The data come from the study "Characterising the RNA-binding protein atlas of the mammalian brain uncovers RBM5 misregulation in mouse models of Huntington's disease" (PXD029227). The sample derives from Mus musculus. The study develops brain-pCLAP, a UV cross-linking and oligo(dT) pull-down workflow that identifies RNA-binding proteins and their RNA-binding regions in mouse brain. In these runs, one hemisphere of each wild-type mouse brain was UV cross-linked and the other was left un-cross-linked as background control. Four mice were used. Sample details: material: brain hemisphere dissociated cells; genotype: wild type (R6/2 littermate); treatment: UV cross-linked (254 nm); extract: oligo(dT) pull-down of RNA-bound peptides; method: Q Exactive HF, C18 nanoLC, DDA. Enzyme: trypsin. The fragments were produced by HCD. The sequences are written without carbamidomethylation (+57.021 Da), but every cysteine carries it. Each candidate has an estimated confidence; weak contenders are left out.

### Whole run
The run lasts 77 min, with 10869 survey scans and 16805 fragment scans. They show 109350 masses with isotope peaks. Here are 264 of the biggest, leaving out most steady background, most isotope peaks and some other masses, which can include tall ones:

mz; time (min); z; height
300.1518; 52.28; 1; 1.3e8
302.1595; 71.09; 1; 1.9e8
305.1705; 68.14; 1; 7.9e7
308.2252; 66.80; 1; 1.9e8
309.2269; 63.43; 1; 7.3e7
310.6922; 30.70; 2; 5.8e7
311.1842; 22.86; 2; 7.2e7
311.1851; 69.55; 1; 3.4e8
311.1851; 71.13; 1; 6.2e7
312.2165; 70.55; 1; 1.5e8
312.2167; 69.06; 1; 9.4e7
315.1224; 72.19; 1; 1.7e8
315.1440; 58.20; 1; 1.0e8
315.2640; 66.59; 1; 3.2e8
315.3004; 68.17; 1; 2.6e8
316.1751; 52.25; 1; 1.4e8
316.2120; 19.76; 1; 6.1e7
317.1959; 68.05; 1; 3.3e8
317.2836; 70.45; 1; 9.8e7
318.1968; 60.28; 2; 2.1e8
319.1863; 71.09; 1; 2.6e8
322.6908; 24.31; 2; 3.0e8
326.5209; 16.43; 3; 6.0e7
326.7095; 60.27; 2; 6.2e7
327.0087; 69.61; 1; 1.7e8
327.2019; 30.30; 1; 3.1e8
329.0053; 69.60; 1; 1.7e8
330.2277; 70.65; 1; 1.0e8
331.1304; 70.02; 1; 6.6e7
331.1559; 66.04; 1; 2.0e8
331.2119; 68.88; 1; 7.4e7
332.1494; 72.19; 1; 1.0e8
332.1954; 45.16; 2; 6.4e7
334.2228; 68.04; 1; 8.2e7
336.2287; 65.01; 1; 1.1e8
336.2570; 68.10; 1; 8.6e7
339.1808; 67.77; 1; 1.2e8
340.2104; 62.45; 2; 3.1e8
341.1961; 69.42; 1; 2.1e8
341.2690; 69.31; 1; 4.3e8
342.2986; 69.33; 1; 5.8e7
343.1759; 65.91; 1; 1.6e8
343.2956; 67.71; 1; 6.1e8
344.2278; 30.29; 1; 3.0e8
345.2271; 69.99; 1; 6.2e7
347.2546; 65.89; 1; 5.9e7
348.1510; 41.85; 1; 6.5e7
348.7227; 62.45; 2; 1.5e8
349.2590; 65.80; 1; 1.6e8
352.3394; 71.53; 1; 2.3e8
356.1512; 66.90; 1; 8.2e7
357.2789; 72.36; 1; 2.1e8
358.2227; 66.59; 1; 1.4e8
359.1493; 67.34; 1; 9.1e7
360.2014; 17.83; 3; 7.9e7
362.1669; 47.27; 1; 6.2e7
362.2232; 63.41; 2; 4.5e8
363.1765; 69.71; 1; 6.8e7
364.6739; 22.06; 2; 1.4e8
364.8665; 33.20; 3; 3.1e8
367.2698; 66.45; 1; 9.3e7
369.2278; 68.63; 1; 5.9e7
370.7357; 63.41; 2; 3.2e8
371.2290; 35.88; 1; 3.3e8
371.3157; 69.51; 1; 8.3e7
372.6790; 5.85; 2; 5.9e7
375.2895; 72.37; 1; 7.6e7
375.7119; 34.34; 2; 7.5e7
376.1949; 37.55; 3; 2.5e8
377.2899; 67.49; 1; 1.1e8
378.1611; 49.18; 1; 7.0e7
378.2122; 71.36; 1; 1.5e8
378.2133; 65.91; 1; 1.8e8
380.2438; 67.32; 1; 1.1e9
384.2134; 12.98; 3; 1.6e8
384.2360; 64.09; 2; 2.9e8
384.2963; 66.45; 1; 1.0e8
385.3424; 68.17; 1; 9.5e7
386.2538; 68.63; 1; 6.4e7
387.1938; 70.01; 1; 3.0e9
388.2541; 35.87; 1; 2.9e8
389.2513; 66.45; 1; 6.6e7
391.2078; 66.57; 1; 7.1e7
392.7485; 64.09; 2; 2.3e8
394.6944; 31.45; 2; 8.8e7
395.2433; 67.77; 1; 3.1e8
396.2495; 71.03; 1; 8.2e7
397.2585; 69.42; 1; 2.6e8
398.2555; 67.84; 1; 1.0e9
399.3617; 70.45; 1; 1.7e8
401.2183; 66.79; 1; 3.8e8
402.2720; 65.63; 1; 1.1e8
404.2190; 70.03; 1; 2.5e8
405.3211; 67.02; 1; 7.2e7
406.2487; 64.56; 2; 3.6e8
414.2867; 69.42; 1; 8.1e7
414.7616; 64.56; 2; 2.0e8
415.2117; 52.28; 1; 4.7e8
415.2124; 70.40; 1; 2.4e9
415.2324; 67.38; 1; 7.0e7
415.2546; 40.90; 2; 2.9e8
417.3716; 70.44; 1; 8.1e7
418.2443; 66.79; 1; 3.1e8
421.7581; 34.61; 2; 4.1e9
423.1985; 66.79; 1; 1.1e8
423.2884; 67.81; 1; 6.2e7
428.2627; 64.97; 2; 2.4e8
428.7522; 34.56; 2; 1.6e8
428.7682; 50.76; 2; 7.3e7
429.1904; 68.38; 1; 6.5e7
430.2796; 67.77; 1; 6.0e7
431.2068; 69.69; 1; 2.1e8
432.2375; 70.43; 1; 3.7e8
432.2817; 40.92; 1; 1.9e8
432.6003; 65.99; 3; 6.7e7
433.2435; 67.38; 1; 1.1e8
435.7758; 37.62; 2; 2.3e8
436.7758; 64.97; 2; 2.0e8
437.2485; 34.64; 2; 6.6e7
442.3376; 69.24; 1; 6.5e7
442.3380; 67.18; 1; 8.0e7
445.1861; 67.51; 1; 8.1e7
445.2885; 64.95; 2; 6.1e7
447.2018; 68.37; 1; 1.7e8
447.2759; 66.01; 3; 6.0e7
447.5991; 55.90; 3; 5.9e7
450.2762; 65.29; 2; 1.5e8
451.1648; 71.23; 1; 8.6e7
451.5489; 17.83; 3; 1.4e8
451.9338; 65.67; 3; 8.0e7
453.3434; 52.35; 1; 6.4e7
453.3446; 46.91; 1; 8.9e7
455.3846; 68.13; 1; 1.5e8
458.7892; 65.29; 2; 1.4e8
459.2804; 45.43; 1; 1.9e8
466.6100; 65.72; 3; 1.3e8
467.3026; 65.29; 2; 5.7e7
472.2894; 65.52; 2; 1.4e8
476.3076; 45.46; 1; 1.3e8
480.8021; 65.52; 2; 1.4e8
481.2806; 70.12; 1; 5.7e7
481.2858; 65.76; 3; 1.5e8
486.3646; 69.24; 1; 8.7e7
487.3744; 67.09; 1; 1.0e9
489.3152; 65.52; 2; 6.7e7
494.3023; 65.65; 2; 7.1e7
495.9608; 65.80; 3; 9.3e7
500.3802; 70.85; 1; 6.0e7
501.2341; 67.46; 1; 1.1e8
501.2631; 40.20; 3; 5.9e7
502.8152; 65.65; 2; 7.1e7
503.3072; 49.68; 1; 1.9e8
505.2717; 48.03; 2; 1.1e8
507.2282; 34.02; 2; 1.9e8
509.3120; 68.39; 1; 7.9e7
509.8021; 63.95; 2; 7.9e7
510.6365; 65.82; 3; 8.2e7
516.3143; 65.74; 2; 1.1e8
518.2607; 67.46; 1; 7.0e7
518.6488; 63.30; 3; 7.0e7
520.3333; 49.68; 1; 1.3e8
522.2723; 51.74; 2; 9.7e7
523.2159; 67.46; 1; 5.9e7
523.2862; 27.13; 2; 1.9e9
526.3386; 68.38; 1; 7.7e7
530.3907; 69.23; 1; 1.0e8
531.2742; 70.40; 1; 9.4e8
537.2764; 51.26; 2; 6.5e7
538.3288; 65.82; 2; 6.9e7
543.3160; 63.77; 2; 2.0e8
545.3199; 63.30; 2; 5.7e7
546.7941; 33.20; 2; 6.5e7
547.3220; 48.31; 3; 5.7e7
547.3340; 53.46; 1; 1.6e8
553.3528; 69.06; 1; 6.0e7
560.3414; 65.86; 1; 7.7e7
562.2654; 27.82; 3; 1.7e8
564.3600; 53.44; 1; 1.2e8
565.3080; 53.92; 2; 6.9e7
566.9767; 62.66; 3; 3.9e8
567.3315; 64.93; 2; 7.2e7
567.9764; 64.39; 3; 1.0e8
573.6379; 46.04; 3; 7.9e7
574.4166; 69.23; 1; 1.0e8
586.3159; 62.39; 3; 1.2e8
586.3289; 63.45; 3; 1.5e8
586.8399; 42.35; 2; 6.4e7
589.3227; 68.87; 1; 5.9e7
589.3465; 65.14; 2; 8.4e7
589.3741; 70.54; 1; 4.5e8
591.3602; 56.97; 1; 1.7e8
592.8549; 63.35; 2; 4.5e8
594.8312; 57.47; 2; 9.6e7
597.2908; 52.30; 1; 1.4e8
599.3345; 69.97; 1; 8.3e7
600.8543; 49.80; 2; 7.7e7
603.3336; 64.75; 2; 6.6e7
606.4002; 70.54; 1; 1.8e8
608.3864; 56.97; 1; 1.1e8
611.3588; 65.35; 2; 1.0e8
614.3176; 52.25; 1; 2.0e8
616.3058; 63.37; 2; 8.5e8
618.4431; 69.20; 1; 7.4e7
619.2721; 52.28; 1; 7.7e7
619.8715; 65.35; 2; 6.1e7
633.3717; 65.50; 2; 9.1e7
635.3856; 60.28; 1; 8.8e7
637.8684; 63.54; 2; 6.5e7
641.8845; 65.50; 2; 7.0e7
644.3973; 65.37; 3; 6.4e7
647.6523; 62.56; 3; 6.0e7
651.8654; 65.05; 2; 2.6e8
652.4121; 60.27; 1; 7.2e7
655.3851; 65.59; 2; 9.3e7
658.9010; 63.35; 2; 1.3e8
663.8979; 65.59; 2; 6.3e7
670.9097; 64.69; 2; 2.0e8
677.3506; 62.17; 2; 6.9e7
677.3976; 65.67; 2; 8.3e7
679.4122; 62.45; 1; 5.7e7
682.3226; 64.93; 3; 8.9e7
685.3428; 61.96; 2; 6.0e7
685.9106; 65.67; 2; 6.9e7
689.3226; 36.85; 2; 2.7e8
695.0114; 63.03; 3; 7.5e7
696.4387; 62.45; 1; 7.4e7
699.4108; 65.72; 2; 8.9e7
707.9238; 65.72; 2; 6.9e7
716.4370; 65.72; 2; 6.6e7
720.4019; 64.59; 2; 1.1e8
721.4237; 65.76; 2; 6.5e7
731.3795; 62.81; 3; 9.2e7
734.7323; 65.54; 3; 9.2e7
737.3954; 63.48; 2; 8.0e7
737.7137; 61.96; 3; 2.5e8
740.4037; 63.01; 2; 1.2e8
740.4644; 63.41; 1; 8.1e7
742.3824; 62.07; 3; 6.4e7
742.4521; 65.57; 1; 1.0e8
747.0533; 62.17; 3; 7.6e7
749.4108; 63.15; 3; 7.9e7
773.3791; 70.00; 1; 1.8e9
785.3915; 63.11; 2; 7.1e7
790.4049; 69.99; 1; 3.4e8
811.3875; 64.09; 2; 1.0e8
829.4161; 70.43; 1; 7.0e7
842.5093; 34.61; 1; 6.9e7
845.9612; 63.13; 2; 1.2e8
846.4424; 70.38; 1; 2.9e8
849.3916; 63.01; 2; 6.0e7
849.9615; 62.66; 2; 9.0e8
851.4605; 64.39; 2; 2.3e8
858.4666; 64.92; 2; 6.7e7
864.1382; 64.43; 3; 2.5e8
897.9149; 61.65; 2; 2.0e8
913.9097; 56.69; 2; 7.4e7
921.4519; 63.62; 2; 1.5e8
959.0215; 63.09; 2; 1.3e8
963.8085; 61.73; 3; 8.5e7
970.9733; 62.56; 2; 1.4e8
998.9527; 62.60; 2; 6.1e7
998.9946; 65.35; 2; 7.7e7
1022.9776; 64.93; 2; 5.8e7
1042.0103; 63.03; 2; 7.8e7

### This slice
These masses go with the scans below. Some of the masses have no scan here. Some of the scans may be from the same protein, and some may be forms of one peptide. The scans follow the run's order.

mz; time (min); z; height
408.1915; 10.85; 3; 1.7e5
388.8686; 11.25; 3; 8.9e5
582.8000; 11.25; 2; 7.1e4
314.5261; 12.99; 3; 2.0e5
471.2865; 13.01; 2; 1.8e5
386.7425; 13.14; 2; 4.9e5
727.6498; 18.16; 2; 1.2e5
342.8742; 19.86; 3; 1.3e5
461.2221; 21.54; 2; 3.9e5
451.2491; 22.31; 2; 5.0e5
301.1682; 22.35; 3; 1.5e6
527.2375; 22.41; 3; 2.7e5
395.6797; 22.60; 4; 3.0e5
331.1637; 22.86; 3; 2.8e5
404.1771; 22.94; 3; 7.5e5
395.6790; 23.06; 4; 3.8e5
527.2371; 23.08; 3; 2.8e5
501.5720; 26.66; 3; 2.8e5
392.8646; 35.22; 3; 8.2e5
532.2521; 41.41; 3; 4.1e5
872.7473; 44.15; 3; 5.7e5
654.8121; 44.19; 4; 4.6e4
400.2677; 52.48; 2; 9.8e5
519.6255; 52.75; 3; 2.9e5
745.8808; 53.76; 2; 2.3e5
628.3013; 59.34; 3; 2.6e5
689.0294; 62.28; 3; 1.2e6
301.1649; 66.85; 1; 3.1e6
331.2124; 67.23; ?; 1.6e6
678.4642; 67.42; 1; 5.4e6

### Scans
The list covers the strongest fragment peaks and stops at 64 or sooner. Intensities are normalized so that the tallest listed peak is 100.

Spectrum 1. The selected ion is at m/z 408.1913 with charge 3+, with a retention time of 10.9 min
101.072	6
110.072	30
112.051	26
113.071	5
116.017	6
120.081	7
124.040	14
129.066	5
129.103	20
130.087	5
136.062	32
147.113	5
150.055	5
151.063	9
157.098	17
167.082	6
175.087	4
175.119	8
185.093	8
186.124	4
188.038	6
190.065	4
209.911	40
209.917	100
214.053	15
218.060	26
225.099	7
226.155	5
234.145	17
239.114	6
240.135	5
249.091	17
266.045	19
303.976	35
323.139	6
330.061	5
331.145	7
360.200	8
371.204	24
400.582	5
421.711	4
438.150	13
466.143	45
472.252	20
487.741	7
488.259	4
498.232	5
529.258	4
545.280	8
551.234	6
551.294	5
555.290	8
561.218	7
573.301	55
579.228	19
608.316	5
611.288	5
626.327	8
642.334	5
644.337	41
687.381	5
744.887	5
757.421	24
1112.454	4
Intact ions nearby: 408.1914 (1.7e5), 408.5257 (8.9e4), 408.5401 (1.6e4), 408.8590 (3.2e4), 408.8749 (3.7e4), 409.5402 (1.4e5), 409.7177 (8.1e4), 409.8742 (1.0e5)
Assignment: TM(ox)GCLATTHSK
Confidence in the match: 0.99
Ions assigned: 147.113 = y1+, 234.145 = y2+, 371.204 = y3+, 472.252 = y4+, 573.301 = y5+, 644.337 = y6+, 757.421 = y7+, 487.741 = y9++, 249.091 = b2+, 466.143 = b4+, 579.228 = b5+, 129.103 = y1-H2O+, 130.087 = y1-NH3+, 555.290 = y5-H2O+, 626.327 = y6-H2O+, 185.093 = b2-CH4SO+, 561.218 = b5-H2O+, 438.150 = a4+, 551.234 = a5+, 331.145 = GCL internal, 110.072 = H immonium

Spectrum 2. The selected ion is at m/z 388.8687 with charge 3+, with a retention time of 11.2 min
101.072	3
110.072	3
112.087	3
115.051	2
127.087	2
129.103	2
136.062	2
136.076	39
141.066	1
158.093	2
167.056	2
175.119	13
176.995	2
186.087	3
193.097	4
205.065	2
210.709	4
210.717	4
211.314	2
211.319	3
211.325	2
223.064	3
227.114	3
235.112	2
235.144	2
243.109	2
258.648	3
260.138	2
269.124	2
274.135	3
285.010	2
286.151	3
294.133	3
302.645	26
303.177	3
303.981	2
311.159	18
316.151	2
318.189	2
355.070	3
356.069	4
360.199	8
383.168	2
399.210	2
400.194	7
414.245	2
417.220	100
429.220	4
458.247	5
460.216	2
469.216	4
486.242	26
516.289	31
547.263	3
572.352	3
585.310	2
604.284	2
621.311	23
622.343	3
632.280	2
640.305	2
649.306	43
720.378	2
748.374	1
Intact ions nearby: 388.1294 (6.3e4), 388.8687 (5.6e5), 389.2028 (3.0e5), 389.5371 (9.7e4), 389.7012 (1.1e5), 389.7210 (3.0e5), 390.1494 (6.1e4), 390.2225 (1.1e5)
Assignment: SRGQGYVGGQR
Confidence in the match: 0.99
Ions assigned: 175.119 = y1+, 303.177 = y2+, 360.199 = y3+, 417.220 = y4+, 516.289 = y5+, 258.648 = y5++, 429.220 = b4+, 486.242 = b5+, 649.306 = b6+, 748.374 = b7+, 158.093 = y1-NH3+, 286.151 = y2-NH3+, 399.210 = y4-H2O+, 400.194 = y4-NH3+, 227.114 = b2-NH3+, 469.216 = b5-NH3+, 235.112 = b5-NH3++, 632.280 = b6-NH3+, 316.151 = b6-H2O++, 458.247 = a5+, 621.311 = a6+, 720.378 = a7+, 115.051 = GG internal, 186.087 = GQ internal, 243.109 = GQG internal, 101.072 = Q immonium, 112.087 = R-NH3 immonium, 136.076 = Y immonium

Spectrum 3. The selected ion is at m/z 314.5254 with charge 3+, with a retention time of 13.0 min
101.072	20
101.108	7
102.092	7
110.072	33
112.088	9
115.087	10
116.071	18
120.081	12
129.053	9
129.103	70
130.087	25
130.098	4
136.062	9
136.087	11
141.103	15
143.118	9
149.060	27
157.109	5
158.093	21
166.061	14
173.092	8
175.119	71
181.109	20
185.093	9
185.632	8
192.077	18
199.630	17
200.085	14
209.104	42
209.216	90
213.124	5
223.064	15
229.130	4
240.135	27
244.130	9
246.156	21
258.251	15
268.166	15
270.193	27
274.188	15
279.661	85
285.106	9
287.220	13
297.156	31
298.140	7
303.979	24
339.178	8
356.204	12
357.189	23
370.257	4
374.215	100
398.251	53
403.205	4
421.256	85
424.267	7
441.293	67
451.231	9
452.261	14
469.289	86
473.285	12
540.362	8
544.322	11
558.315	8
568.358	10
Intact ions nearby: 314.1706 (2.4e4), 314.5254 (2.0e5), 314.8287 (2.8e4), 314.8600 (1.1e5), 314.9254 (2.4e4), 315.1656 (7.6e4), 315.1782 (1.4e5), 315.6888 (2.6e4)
Assignment: RLQAVQAR
Confidence in the match: 0.99
Ions assigned: 175.119 = y1+, 246.156 = y2+, 374.215 = y3+, 473.285 = y4+, 544.322 = y5+, 270.193 = b2+, 398.251 = b3+, 199.630 = b3++, 469.289 = b4+, 568.358 = b5+, 157.109 = y1-H2O+, 158.093 = y1-NH3+, 229.130 = y2-NH3+, 356.204 = y3-H2O+, 357.189 = y3-NH3+, 452.261 = b4-NH3+, 370.257 = a3+, 441.293 = a4+, 540.362 = a5+, 101.072 = Q immonium, 112.088 = R-NH3 immonium

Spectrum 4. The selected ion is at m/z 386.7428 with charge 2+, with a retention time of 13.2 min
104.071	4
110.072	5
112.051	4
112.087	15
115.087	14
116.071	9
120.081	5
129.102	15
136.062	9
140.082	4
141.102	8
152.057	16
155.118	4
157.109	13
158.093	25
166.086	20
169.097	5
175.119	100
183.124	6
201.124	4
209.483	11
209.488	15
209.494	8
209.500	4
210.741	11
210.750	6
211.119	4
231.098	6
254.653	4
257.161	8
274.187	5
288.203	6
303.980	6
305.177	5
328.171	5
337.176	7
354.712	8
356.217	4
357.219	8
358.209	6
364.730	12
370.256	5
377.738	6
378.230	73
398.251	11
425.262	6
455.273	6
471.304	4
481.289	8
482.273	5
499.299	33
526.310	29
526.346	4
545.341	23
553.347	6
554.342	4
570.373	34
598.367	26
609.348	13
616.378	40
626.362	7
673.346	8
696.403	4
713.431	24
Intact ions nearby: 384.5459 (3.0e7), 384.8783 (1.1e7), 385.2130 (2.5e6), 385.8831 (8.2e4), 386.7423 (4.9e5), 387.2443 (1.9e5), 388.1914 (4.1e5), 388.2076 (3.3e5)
Assignment: RAGITVR
Confidence in the match: 0.99
Ions assigned: 175.119 = y1+, 274.187 = y2+, 545.341 = y5+, 616.378 = y6+, 398.251 = b4+, 499.299 = b5+, 598.367 = b6+, 157.109 = y1-H2O+, 158.093 = y1-NH3+, 257.161 = y2-NH3+, 358.209 = y3-NH3+, 211.119 = b2-NH3+, 481.289 = b5-H2O+, 482.273 = b5-NH3+, 370.256 = a4+, 471.304 = a5+, 570.373 = a6+, 377.738 = prec-H2O++, 378.230 = prec-NH3++, 201.124 = TV internal, 112.087 = R-NH3 immonium

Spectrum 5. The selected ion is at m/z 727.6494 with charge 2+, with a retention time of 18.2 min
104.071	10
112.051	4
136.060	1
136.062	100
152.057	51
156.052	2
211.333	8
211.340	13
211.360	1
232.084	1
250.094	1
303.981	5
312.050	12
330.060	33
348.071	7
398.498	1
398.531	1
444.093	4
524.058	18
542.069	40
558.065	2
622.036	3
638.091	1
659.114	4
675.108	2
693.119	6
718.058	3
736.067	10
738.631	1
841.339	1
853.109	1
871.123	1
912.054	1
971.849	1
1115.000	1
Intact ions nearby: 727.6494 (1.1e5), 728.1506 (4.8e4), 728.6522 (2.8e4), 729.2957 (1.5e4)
Assignment: no confident match

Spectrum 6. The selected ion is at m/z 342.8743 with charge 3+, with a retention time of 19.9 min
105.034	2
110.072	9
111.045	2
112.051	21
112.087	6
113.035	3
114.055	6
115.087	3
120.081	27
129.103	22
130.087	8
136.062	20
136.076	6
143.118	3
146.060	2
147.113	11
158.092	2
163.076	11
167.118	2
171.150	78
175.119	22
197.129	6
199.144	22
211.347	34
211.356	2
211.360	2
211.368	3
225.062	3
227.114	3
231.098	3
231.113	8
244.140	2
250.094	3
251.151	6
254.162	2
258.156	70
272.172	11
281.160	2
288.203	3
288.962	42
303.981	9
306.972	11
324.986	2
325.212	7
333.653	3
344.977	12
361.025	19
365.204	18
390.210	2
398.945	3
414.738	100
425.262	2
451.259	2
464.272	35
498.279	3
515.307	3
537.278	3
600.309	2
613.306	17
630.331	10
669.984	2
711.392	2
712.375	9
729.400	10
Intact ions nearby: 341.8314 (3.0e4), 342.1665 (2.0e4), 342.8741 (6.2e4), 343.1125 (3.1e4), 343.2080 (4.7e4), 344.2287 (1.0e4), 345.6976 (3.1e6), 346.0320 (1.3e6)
Assignment: VVVVDSRPR
Confidence in the match: 0.99
Ions assigned: 175.119 = y1+, 272.172 = y2+, 515.307 = y4+, 258.156 = y4++, 630.331 = y5+, 729.400 = y6+, 365.204 = y6++, 414.738 = y7++, 464.272 = y8++, 199.144 = b2+, 158.092 = y1-NH3+, 254.162 = y2-H2O+, 498.279 = y4-NH3+, 613.306 = y5-NH3+, 711.392 = y6-H2O+, 712.375 = y6-NH3+, 171.150 = a2+, 244.140 = SR internal, 112.087 = R-NH3 immonium

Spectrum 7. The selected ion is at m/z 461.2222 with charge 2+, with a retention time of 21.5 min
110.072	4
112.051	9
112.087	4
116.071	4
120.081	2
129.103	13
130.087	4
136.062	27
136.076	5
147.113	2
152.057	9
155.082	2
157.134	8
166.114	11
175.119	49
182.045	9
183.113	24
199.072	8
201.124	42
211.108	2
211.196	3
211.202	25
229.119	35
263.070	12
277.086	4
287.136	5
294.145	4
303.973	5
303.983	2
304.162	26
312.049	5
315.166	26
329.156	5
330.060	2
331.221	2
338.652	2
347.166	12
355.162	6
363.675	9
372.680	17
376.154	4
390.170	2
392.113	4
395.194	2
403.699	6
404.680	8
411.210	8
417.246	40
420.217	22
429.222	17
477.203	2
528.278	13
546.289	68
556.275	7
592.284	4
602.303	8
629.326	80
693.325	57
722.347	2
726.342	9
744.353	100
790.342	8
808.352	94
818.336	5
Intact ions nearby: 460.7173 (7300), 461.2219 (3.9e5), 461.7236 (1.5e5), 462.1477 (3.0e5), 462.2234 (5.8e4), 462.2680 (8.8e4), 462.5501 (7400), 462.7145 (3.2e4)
Assignment: LDM(ox)EIER
Confidence in the match: 0.99
Ions assigned: 175.119 = y1+, 304.162 = y2+, 417.246 = y3+, 546.289 = y4+, 693.325 = y5+, 347.166 = y5++, 808.352 = y6+, 404.680 = y6++, 229.119 = b2+, 376.154 = b3+, 287.136 = y2-NH3+, 528.278 = y4-H2O+, 629.326 = y5-CH4SO+, 315.166 = y5-CH4SO++, 338.652 = y5-NH3++, 744.353 = y6-CH4SO+, 790.342 = y6-H2O+, 372.680 = y6-CH4SO++, 211.108 = b2-H2O+, 201.124 = a2+, 429.222 = prec-CH4SO++, 263.070 = DM(ox) internal, 277.086 = M(ox)E internal, 390.170 = M(ox)EI internal, 392.113 = DM(ox)E internal, 112.087 = R-NH3 immonium

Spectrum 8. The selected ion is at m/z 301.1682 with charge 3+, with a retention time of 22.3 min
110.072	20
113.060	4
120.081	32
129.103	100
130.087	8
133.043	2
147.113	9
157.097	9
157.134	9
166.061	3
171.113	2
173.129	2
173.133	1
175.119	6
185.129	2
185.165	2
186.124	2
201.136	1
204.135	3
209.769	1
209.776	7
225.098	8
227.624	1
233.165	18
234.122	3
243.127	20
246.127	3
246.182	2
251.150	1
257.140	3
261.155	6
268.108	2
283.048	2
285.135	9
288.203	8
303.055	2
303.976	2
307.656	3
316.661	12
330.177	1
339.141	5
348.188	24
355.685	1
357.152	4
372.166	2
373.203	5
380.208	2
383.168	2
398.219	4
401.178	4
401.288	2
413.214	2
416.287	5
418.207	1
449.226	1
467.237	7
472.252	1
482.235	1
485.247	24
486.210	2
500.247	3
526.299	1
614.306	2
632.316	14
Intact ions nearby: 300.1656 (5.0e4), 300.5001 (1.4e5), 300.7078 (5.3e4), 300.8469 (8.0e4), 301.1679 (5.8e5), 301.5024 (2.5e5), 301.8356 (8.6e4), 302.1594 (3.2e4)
Assignment: GVLFHSGGK
Confidence in the match: 0.99
Ions assigned: 147.113 = y1+, 204.135 = y2+, 261.155 = y3+, 348.188 = y4+, 485.247 = y5+, 243.127 = y5++, 632.316 = y6+, 316.661 = y6++, 373.203 = y7++, 157.097 = b2+, 130.087 = y1-NH3+, 186.124 = y2-H2O+, 330.177 = y4-H2O+, 467.237 = y5-H2O+, 234.122 = y5-H2O++, 614.306 = y6-H2O+, 307.656 = y6-H2O++, 129.103 = a2+, 225.098 = HS internal, 257.140 = FH-CO internal, 285.135 = FH internal, 339.141 = HSGG internal, 372.166 = FHS internal, 398.219 = LFH internal, 110.072 = H immonium, 120.081 = F immonium

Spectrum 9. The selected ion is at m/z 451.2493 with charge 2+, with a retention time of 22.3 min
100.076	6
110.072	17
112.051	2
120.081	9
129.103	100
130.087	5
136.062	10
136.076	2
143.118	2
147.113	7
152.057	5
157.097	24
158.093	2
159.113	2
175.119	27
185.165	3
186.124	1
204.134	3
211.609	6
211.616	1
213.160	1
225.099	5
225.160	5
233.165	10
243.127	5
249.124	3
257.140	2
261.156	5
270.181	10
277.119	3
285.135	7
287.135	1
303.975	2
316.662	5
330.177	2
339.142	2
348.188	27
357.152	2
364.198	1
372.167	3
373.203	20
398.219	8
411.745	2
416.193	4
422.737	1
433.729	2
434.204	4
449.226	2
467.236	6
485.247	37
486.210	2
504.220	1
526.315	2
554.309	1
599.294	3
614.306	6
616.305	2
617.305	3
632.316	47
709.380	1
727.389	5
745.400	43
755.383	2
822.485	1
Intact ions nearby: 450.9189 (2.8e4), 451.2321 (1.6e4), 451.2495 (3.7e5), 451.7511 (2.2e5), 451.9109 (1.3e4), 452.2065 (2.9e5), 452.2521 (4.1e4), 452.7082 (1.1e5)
The same neutral mass as scan 8, in a different charge state and at about the same time. The peaks in common include scan 8's y2+, y3+, y4+, y5+, y5++, y6+, y6++ and y7++.
Assignment: GVLFHSGGK
Confidence in the match: 0.99
Ions assigned: 147.113 = y1+, 204.134 = y2+, 261.156 = y3+, 348.188 = y4+, 485.247 = y5+, 243.127 = y5++, 632.316 = y6+, 316.662 = y6++, 745.400 = y7+, 373.203 = y7++, 422.737 = y8++, 157.097 = b2+, 270.181 = b3+, 554.309 = b5+, 755.383 = b8+, 130.087 = y1-NH3+, 186.124 = y2-H2O+, 330.177 = y4-H2O+, 467.236 = y5-H2O+, 614.306 = y6-H2O+, 727.389 = y7-H2O+, 364.198 = y7-H2O++, 129.103 = a2+, 526.315 = a5+, 185.165 = VL-CO internal, 213.160 = VL internal, 225.099 = HS internal, 257.140 = FH-CO internal, 285.135 = FH internal, 339.142 = HSGG internal, 372.167 = FHS internal, 398.219 = LFH internal, 110.072 = H immonium, 120.081 = F immonium

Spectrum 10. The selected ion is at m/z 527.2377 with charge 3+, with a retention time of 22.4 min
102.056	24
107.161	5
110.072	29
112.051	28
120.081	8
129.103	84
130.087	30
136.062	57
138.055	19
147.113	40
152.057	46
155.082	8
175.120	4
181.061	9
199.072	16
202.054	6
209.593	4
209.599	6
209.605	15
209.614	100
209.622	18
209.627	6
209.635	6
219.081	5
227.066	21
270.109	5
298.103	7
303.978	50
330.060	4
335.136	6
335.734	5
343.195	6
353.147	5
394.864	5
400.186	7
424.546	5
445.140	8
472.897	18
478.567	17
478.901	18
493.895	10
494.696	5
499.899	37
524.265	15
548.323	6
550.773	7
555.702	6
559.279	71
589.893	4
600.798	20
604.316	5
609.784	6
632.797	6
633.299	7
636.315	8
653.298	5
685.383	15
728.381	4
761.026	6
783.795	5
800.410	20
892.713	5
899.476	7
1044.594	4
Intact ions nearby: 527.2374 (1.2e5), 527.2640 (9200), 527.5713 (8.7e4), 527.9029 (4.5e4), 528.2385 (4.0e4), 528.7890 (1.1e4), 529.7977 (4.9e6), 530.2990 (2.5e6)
Assignment: EDAM(ox)AM(ox)VDHCLKK
Confidence in the match: 0.99
Ions assigned: 147.113 = y1+, 548.323 = y4+, 685.383 = y5+, 343.195 = y5++, 800.410 = y6+, 899.476 = y7+, 559.279 = y9++, 632.797 = y10++, 129.103 = y1-H2O+, 130.087 = y1-NH3+, 600.798 = y10-CH4SO++, 227.066 = b2-H2O+, 298.103 = b3-H2O+, 445.140 = b4-H2O+, 102.056 = a1+, 110.072 = H immonium, 633.299 = y10++ iso1

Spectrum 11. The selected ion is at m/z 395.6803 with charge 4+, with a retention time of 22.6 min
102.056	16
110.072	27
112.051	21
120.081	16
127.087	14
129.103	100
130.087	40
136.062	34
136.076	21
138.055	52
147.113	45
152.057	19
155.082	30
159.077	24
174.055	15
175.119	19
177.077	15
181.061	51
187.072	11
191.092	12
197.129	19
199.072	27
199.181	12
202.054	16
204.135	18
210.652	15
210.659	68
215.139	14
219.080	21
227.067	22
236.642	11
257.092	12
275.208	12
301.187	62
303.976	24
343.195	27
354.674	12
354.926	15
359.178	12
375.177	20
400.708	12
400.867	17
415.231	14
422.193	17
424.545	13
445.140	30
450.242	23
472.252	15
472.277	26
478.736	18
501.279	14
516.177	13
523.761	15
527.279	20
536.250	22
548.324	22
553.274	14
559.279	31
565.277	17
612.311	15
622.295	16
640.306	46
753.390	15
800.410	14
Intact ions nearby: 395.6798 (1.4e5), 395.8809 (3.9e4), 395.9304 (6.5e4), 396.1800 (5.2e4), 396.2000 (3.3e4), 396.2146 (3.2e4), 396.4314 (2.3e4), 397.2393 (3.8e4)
The same neutral mass as scan 10, in a different charge state and at about the same time. The peaks in common include that scan's y1+, y4+, y5++, y6+ and y9++.
Assignment: EDAM(ox)AM(ox)VDHCLKK
Confidence in the match: 0.99
Ions assigned: 147.113 = y1+, 275.208 = y2+, 548.324 = y4+, 343.195 = y5++, 800.410 = y6+, 400.708 = y6++, 450.242 = y7++, 523.761 = y8++, 559.279 = y9++, 129.103 = y1-H2O+, 130.087 = y1-NH3+, 527.279 = y9-CH4SO++, 227.067 = b2-H2O+, 445.140 = b4-H2O+, 516.177 = b5-H2O+, 102.056 = a1+, 110.072 = H immonium

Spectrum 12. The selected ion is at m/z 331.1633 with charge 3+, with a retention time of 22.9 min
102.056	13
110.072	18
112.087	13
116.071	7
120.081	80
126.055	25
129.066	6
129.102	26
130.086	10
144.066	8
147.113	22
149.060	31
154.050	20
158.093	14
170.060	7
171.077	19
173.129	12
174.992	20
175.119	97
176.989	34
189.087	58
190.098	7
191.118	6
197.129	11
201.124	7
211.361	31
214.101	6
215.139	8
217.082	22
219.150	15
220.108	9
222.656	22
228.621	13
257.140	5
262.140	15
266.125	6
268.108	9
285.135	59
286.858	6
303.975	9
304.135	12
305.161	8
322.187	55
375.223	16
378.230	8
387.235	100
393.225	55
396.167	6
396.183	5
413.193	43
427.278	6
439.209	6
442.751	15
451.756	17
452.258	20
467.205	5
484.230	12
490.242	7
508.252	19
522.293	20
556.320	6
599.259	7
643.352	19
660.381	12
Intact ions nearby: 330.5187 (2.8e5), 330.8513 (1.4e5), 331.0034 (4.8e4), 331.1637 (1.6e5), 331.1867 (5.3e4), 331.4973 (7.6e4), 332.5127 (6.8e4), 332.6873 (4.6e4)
Assignment: FHQADAFR
Confidence in the match: 0.99
Ions assigned: 175.119 = y1+, 322.187 = y2+, 393.225 = y3+, 508.252 = y4+, 285.135 = b2+, 413.193 = b3+, 484.230 = b4+, 599.259 = b5+, 158.093 = y1-NH3+, 305.161 = y2-NH3+, 490.242 = y4-H2O+, 396.167 = b3-NH3+, 467.205 = b4-NH3+, 257.140 = a2+, 110.072 = H immonium, 112.087 = R-NH3 immonium, 120.081 = F immonium

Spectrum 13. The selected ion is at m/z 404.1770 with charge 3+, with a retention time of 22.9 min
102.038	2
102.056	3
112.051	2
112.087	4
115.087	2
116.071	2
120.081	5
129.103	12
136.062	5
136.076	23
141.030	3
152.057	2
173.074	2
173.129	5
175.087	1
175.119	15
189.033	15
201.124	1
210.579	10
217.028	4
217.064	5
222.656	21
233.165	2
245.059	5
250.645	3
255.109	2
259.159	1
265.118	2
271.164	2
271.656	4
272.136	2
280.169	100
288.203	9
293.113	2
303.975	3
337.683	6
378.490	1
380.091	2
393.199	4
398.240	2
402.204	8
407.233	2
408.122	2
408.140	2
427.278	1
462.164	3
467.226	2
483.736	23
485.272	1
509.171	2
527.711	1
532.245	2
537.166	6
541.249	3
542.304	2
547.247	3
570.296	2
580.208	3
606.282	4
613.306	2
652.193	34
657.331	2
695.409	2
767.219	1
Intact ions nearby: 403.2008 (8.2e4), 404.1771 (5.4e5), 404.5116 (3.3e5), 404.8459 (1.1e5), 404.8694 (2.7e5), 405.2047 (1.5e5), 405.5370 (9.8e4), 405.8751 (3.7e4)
Assignment: M(ox)D(-h2o)YEDDRLR
Confidence in the match: 0.90
Ions assigned: 175.119 = y1+, 288.203 = y2+, 222.656 = y3++, 280.169 = y4++, 337.683 = y5++, 402.204 = y6++, 483.736 = y7++, 532.245 = y8++, 245.059 = b2+, 408.122 = b3+, 537.166 = b4+, 652.193 = b5+, 767.219 = b6+, 462.164 = b7++, 427.278 = y3-NH3+, 542.304 = y4-NH3+, 271.164 = y4-H2O++, 271.656 = y4-NH3++, 657.331 = y5-NH3+, 393.199 = y6-H2O++, 217.064 = a2+, 509.171 = a4+, 265.118 = YE-CO internal, 272.136 = DR internal, 293.113 = YE internal, 408.140 = YED internal, 102.056 = E immonium, 112.087 = R-NH3 immonium, 136.076 = Y immonium

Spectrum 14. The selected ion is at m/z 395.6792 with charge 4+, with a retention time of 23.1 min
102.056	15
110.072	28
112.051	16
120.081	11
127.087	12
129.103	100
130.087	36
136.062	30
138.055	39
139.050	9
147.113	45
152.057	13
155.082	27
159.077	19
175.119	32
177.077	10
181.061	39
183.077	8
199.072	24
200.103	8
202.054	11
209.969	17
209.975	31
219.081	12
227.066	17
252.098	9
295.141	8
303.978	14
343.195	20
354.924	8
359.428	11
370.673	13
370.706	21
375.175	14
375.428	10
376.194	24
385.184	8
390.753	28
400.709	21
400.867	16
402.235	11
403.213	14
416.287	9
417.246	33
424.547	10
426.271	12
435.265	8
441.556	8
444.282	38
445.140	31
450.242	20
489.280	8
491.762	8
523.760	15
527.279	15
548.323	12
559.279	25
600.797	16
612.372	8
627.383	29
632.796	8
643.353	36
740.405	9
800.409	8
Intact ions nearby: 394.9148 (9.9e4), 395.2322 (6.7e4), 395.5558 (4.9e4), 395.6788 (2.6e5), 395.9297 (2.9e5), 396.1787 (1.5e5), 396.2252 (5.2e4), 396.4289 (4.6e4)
Same neutral mass as scan 10, at another charge. Recurring here: that scan's y1+, y4+, y5++, y6+, y9++ and y10++.
Assignment: EDAM(ox)AM(ox)VDHCLKK
Confidence in the match: 0.99
Ions assigned: 147.113 = y1+, 548.323 = y4+, 343.195 = y5++, 800.409 = y6+, 400.709 = y6++, 450.242 = y7++, 523.760 = y8++, 559.279 = y9++, 632.796 = y10++, 129.103 = y1-H2O+, 130.087 = y1-NH3+, 491.762 = y8-CH4SO++, 527.279 = y9-CH4SO++, 600.797 = y10-CH4SO++, 227.066 = b2-H2O+, 445.140 = b4-H2O+, 102.056 = a1+, 110.072 = H immonium

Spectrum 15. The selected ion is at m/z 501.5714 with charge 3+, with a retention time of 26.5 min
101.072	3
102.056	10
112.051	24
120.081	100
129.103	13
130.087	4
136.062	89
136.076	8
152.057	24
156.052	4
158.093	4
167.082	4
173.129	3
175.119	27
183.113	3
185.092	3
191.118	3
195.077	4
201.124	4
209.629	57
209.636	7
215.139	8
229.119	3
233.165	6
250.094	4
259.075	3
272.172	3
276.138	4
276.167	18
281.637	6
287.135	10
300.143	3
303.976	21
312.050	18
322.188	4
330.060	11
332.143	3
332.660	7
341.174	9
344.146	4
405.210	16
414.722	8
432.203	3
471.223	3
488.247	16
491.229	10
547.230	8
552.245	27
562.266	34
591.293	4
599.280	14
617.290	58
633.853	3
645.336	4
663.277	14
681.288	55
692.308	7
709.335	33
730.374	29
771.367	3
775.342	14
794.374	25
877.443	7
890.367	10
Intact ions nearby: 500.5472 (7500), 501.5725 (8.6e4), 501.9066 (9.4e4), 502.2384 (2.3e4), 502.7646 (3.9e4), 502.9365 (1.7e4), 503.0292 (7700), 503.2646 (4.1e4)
Assignment: M(ox)KSQAFIEM(ox)ETR
Confidence in the match: 0.99
Ions assigned: 175.119 = y1+, 276.167 = y2+, 405.210 = y3+, 552.245 = y4+, 681.288 = y5+, 794.374 = y6+, 471.223 = y7++, 276.138 = b2+, 491.229 = b4+, 562.266 = b5+, 281.637 = b5++, 709.335 = b6+, 158.093 = y1-NH3+, 488.247 = y4-CH4SO+, 617.290 = y5-CH4SO+, 663.277 = y5-H2O+, 332.143 = y5-H2O++, 730.374 = y6-CH4SO+, 877.443 = y7-CH4SO+, 645.336 = b6-CH4SO+, 692.308 = b6-NH3+, 287.135 = SQA internal, 101.072 = Q immonium, 102.056 = E immonium, 120.081 = F immonium

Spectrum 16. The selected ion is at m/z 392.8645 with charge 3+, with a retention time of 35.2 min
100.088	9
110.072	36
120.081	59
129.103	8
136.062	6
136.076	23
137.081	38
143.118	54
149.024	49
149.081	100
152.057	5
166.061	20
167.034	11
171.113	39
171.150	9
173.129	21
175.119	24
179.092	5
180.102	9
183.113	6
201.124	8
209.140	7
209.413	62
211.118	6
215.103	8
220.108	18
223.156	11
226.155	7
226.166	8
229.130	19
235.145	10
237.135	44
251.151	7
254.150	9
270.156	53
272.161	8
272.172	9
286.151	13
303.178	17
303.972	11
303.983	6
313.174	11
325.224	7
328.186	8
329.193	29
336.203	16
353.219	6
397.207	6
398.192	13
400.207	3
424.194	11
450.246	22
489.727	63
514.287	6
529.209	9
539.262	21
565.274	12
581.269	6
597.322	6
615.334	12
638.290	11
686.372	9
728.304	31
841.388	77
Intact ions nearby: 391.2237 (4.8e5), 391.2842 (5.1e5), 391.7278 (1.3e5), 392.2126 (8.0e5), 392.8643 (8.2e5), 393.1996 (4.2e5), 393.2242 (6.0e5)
Assignment: VVHIM(diox)DFQR
Confidence in the match: 0.90
Ions assigned: 175.119 = y1+, 303.178 = y2+, 450.246 = y3+, 565.274 = y4+, 728.304 = y5+, 841.388 = y6+, 489.727 = y7++, 539.262 = y8++, 336.203 = b3+, 286.151 = y2-NH3+, 171.150 = a2+, 529.209 = HIM(diox)D internal, 110.072 = H immonium, 120.081 = F immonium

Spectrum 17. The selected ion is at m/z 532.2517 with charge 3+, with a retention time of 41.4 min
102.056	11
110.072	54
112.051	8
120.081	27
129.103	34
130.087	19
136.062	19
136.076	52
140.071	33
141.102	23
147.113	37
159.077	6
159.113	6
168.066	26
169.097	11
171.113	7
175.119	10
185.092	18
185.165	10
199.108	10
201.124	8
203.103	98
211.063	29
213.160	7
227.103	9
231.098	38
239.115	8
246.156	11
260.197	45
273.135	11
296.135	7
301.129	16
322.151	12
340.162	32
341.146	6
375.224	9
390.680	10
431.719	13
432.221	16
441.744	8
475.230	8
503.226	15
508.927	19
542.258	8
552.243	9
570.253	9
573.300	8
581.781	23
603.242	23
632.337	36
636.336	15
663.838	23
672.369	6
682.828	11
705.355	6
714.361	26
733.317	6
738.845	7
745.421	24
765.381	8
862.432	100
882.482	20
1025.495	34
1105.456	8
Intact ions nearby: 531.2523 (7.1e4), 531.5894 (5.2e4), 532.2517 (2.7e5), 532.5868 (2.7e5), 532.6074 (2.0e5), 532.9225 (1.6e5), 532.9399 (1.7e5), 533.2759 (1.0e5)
Assignment: TETTHYPENFDLK
Confidence in the match: 0.99
Ions assigned: 147.113 = y1+, 260.197 = y2+, 375.224 = y3+, 636.336 = y5+, 765.381 = y6+, 862.432 = y7+, 431.719 = y7++, 1025.495 = y8+, 581.781 = y9++, 682.828 = y11++, 231.098 = b2+, 570.253 = b5+, 733.317 = b6+, 129.103 = y1-H2O+, 130.087 = y1-NH3+, 552.243 = b5-H2O+, 203.103 = a2+, 542.258 = a5+, 199.108 = PE-CO internal, 227.103 = PE internal, 239.115 = TH internal, 273.135 = HY-CO internal, 301.129 = HY internal, 322.151 = TTH-H2O internal, 340.162 = TTH internal, 341.146 = PEN internal, 503.226 = TTHY internal, 603.242 = PENFD internal, 102.056 = E immonium, 110.072 = H immonium, 120.081 = F immonium, 136.076 = Y immonium
Probable second peptide in the scan: APTSDEIHITVGEAR, charge 3, m/z 532.61; its peaks: 169.097 = b2+, 175.119 = y1+, 246.156 = y2+, 432.221 = y4+, 632.337 = y6+, 745.421 = y7+, 882.482 = y8+

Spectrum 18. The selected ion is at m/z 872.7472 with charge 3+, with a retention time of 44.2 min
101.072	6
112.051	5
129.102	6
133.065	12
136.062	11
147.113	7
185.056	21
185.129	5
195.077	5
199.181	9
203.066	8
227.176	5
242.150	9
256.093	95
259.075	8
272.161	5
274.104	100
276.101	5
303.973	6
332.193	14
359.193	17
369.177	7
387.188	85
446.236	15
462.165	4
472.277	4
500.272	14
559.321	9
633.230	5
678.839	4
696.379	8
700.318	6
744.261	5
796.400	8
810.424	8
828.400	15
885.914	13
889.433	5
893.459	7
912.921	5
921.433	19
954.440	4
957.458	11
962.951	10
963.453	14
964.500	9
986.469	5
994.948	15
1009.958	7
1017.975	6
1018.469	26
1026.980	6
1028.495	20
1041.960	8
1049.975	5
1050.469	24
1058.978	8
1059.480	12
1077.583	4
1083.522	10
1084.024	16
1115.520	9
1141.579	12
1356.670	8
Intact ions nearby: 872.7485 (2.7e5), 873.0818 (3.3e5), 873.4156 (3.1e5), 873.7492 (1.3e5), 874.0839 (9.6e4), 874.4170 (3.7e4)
Assignment: DSALIQM(ox)ADGNQSQLAM(ox)NHLNGQK
Confidence in the match: 0.99
Ions assigned: 147.113 = y1+, 332.193 = y3+, 446.236 = y4+, 559.321 = y5+, 696.379 = y6+, 810.424 = y7+, 957.458 = y8+, 1028.495 = y9+, 1141.579 = y10+, 1356.670 = y12+, 678.839 = y12++, 828.400 = y15++, 885.914 = y16++, 921.433 = y17++, 994.948 = y18++, 1058.978 = y19++, 1115.520 = y20++, 203.066 = b2+, 274.104 = b3+, 387.188 = b4+, 500.272 = b5+, 129.102 = y1-H2O+, 893.459 = y8-CH4SO+, 964.500 = y9-CH4SO+, 1077.583 = y10-CH4SO+, 796.400 = y15-CH4SO++, 889.433 = y17-CH4SO++, 912.921 = y17-NH3++, 962.951 = y18-CH4SO++, 1026.980 = y19-CH4SO++, 1049.975 = y19-H2O++, 1050.469 = y19-NH3++, 1083.522 = y20-CH4SO++, 185.056 = b2-H2O+, 256.093 = b3-H2O+, 369.177 = b4-H2O+, 359.193 = a4+, 472.277 = a5+, 185.129 = AL internal, 199.181 = LI-CO internal, 227.176 = LI internal, 242.150 = IQ internal, 272.161 = SAL internal, 276.101 = QM(ox) internal, 462.165 = QM(ox)AD internal, 101.072 = Q immonium, 963.453 = y18-CH4SO++ iso1, 1059.480 = y19++ iso1, 1084.024 = y20-CH4SO++ iso1

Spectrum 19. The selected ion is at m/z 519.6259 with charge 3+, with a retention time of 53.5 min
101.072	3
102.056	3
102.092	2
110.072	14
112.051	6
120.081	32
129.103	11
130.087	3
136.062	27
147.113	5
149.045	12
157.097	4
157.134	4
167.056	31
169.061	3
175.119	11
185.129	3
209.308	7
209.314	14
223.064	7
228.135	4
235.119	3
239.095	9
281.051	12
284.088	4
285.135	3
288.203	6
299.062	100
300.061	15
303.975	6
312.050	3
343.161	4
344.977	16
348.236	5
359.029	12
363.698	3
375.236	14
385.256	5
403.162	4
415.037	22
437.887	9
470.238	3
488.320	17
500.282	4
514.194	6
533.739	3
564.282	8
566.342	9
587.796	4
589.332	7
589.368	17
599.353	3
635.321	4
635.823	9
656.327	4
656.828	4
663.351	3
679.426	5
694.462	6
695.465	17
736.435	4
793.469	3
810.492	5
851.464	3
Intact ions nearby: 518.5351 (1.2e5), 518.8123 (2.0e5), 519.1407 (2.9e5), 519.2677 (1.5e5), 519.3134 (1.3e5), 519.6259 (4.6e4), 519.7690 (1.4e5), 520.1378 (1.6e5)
Assignment: QRPLALNTVEM(ox)LR
Confidence in the match: 0.90
Ions assigned: 175.119 = y1+, 288.203 = y2+, 564.282 = y4+, 663.351 = y5+, 566.342 = b5+, 679.426 = b6+, 793.469 = b7+, 500.282 = y4-CH4SO+, 599.353 = y5-CH4SO+, 101.072 = a1+, 102.056 = E immonium

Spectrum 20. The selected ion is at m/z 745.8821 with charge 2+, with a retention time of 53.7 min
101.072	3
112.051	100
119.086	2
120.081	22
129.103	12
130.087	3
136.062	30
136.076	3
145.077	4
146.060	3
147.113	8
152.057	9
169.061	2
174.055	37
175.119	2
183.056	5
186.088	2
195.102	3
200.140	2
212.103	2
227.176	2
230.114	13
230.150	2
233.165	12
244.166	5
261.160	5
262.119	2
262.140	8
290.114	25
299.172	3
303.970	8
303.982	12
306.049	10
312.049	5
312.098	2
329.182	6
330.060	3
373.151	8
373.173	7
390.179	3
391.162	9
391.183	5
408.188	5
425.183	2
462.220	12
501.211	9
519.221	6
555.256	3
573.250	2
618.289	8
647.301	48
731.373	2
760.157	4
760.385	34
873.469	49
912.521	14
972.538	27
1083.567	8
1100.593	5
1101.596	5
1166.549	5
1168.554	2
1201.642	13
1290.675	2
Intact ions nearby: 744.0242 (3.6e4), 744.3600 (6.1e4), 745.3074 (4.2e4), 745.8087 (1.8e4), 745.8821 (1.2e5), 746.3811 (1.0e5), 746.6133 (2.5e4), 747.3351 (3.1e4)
Assignment: AW(diox)TQVLLGQAEDK
Confidence in the match: 0.90
Ions assigned: 147.113 = y1+, 262.140 = y2+, 391.183 = y3+, 462.220 = y4+, 647.301 = y6+, 760.385 = y7+, 873.469 = y8+, 972.538 = y9+, 1201.642 = y11+, 290.114 = b2+, 391.162 = b3+, 519.221 = b4+, 618.289 = b5+, 731.373 = b6+, 129.103 = y1-H2O+, 130.087 = y1-NH3+, 373.173 = y3-H2O+, 573.250 = y5-NH3+, 373.151 = b3-H2O+, 501.211 = b4-H2O+, 262.119 = a2+, 186.088 = GQ internal, 212.103 = TQ-H2O internal, 227.176 = LL internal, 230.114 = TQ internal, 299.172 = LGQ internal, 329.182 = TQV internal, 101.072 = Q immonium

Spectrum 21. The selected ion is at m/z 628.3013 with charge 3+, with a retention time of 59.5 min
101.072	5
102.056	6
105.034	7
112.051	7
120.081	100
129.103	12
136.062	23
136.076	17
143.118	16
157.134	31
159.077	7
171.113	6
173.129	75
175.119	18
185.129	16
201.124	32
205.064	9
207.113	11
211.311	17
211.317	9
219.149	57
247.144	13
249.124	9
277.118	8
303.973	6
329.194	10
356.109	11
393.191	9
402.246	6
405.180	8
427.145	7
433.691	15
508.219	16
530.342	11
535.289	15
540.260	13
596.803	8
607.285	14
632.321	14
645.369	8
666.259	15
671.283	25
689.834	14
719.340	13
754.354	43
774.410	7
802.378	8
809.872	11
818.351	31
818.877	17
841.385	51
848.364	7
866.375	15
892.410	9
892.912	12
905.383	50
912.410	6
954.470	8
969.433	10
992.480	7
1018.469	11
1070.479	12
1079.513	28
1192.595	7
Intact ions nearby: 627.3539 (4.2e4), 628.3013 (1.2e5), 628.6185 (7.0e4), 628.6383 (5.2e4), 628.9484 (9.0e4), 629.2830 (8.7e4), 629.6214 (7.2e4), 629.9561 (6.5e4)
Assignment: VFEEDALSW(diox)EDKLNR
Confidence in the match: 0.90
Ions assigned: 175.119 = y1+, 402.246 = y3+, 530.342 = y4+, 645.369 = y5+, 774.410 = y6+, 992.480 = y7+, 1079.513 = y8+, 540.260 = y8++, 1192.595 = y9+, 596.803 = y9++, 632.321 = y10++, 689.834 = y11++, 754.354 = y12++, 818.877 = y13++, 892.410 = y14++, 247.144 = b2+, 809.872 = y13-H2O++, 219.149 = a2+, 102.056 = E immonium, 120.081 = F immonium, 892.912 = y14++ iso1

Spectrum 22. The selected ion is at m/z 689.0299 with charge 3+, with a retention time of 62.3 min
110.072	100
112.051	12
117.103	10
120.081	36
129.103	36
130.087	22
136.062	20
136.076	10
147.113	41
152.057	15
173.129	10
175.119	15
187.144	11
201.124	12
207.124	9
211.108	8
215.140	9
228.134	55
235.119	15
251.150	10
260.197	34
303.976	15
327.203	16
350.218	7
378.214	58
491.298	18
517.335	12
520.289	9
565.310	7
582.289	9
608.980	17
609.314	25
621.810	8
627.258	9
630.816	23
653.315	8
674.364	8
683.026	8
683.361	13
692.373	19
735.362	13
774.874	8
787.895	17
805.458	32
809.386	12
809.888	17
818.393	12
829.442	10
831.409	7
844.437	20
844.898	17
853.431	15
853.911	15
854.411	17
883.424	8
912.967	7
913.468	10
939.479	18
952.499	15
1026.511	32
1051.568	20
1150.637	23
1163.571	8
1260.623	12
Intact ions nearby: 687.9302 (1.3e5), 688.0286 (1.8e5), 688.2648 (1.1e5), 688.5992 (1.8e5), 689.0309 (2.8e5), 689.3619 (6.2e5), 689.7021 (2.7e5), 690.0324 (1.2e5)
Assignment: (fo)-VIHLSNLPHSGYSDSAVLK
Confidence in the match: 0.85
Ions assigned: 147.113 = y1+, 260.197 = y2+, 517.335 = y5+, 939.479 = y9+, 1026.511 = y10+, 1163.571 = y11+, 582.289 = y11++, 1260.623 = y12+, 630.816 = y12++, 787.895 = y15++, 844.437 = y16++, 912.967 = y17++, 608.980 = y17+++, 378.214 = b3+, 491.298 = b4+, 692.373 = b6+, 805.458 = b7+, 520.289 = b9++, 774.874 = b14++, 818.393 = b15++, 853.911 = b16++, 129.103 = y1-H2O+, 130.087 = y1-NH3+, 621.810 = y12-H2O++, 674.364 = b6-H2O+, 809.386 = b15-H2O++, 844.898 = b16-H2O++, 350.218 = a3+, 683.026 = prec-H2O+++, 683.361 = prec-NH3+++, 173.129 = LS-CO internal, 201.124 = LS internal, 207.124 = PH-CO internal, 228.134 = NL internal, 235.119 = PH internal, 251.150 = IH internal, 110.072 = H immonium, 136.076 = Y immonium, 609.314 = y17+++ iso1, 809.888 = b15-H2O++ iso1, 854.411 = b16++ iso1, 913.468 = y17++ iso1

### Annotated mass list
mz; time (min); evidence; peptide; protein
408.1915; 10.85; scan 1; TM(ox)GCLATTHSK; Abat
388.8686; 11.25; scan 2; SRGQGYVGGQR; Hnrnpul2
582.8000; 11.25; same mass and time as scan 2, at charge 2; SRGQGYVGGQR; Hnrnpul2
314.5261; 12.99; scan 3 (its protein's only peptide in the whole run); RLQAVQAR; Huwe1 (rests on one peptide)
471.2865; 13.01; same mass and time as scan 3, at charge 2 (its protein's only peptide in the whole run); RLQAVQAR; Huwe1 (rests on one peptide)
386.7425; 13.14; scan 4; RAGITVR; Atp2b2 (or a close relative)
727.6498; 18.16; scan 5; unassigned; -
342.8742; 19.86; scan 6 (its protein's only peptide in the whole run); VVVVDSRPR; Eif2b4 (rests on one peptide)
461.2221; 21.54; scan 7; LDM(ox)EIER; Dync1h1
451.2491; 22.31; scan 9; GVLFHSGGK; Pafah1b1
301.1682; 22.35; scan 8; GVLFHSGGK; Pafah1b1
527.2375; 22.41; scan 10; EDAM(ox)AM(ox)VDHCLKK; Matr3
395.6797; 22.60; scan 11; EDAM(ox)AM(ox)VDHCLKK; Matr3
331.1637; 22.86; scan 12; FHQADAFR; Clvs1
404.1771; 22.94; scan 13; M(ox)D(-h2o)YEDDRLR; Matr3
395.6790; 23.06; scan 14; EDAM(ox)AM(ox)VDHCLKK; Matr3
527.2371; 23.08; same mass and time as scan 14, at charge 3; EDAM(ox)AM(ox)VDHCLKK; Matr3
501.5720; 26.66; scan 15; M(ox)KSQAFIEM(ox)ETR; Matr3
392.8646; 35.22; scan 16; VVHIM(diox)DFQR; Matr3
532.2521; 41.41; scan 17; TETTHYPENFDLK; Top3b
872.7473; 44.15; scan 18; DSALIQM(ox)ADGNQSQLAM(ox)NHLNGQK; Ptbp2
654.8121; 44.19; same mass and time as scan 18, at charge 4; DSALIQM(ox)ADGNQSQLAM(ox)NHLNGQK; Ptbp2
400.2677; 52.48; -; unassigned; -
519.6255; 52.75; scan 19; QRPLALNTVEM(ox)LR; Top3b
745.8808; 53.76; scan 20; AW(diox)TQVLLGQAEDK; Dync1h1
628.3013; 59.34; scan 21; VFEEDALSW(diox)EDKLNR; Dync1h1
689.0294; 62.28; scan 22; (fo)-VIHLSNLPHSGYSDSAVLK; Matr3
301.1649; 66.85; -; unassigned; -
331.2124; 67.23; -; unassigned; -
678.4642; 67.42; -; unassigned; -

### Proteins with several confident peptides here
- Scans 7, 20 and 21: 3 peptides of Cytoplasmic dynein 1 heavy chain 1 (Dync1h1, Q9JHU4). These scans cover residues 901-907, 919-931 and 1513-1527 of its 4644 residues.
- Scans 10, 11, 13, 14, 15, 16 and 22: 5 peptides of Matrin-3 (Matr3, Q8K310). These scans cover residues 217-225, 399-407, 497-515 and 531-555 of its 846 residues.
- Scans 17 and 19: 2 peptides of DNA topoisomerase 3-beta-1 (Top3b, Q9Z321). These scans cover residues 296-308 and 339-351 of its 862 residues.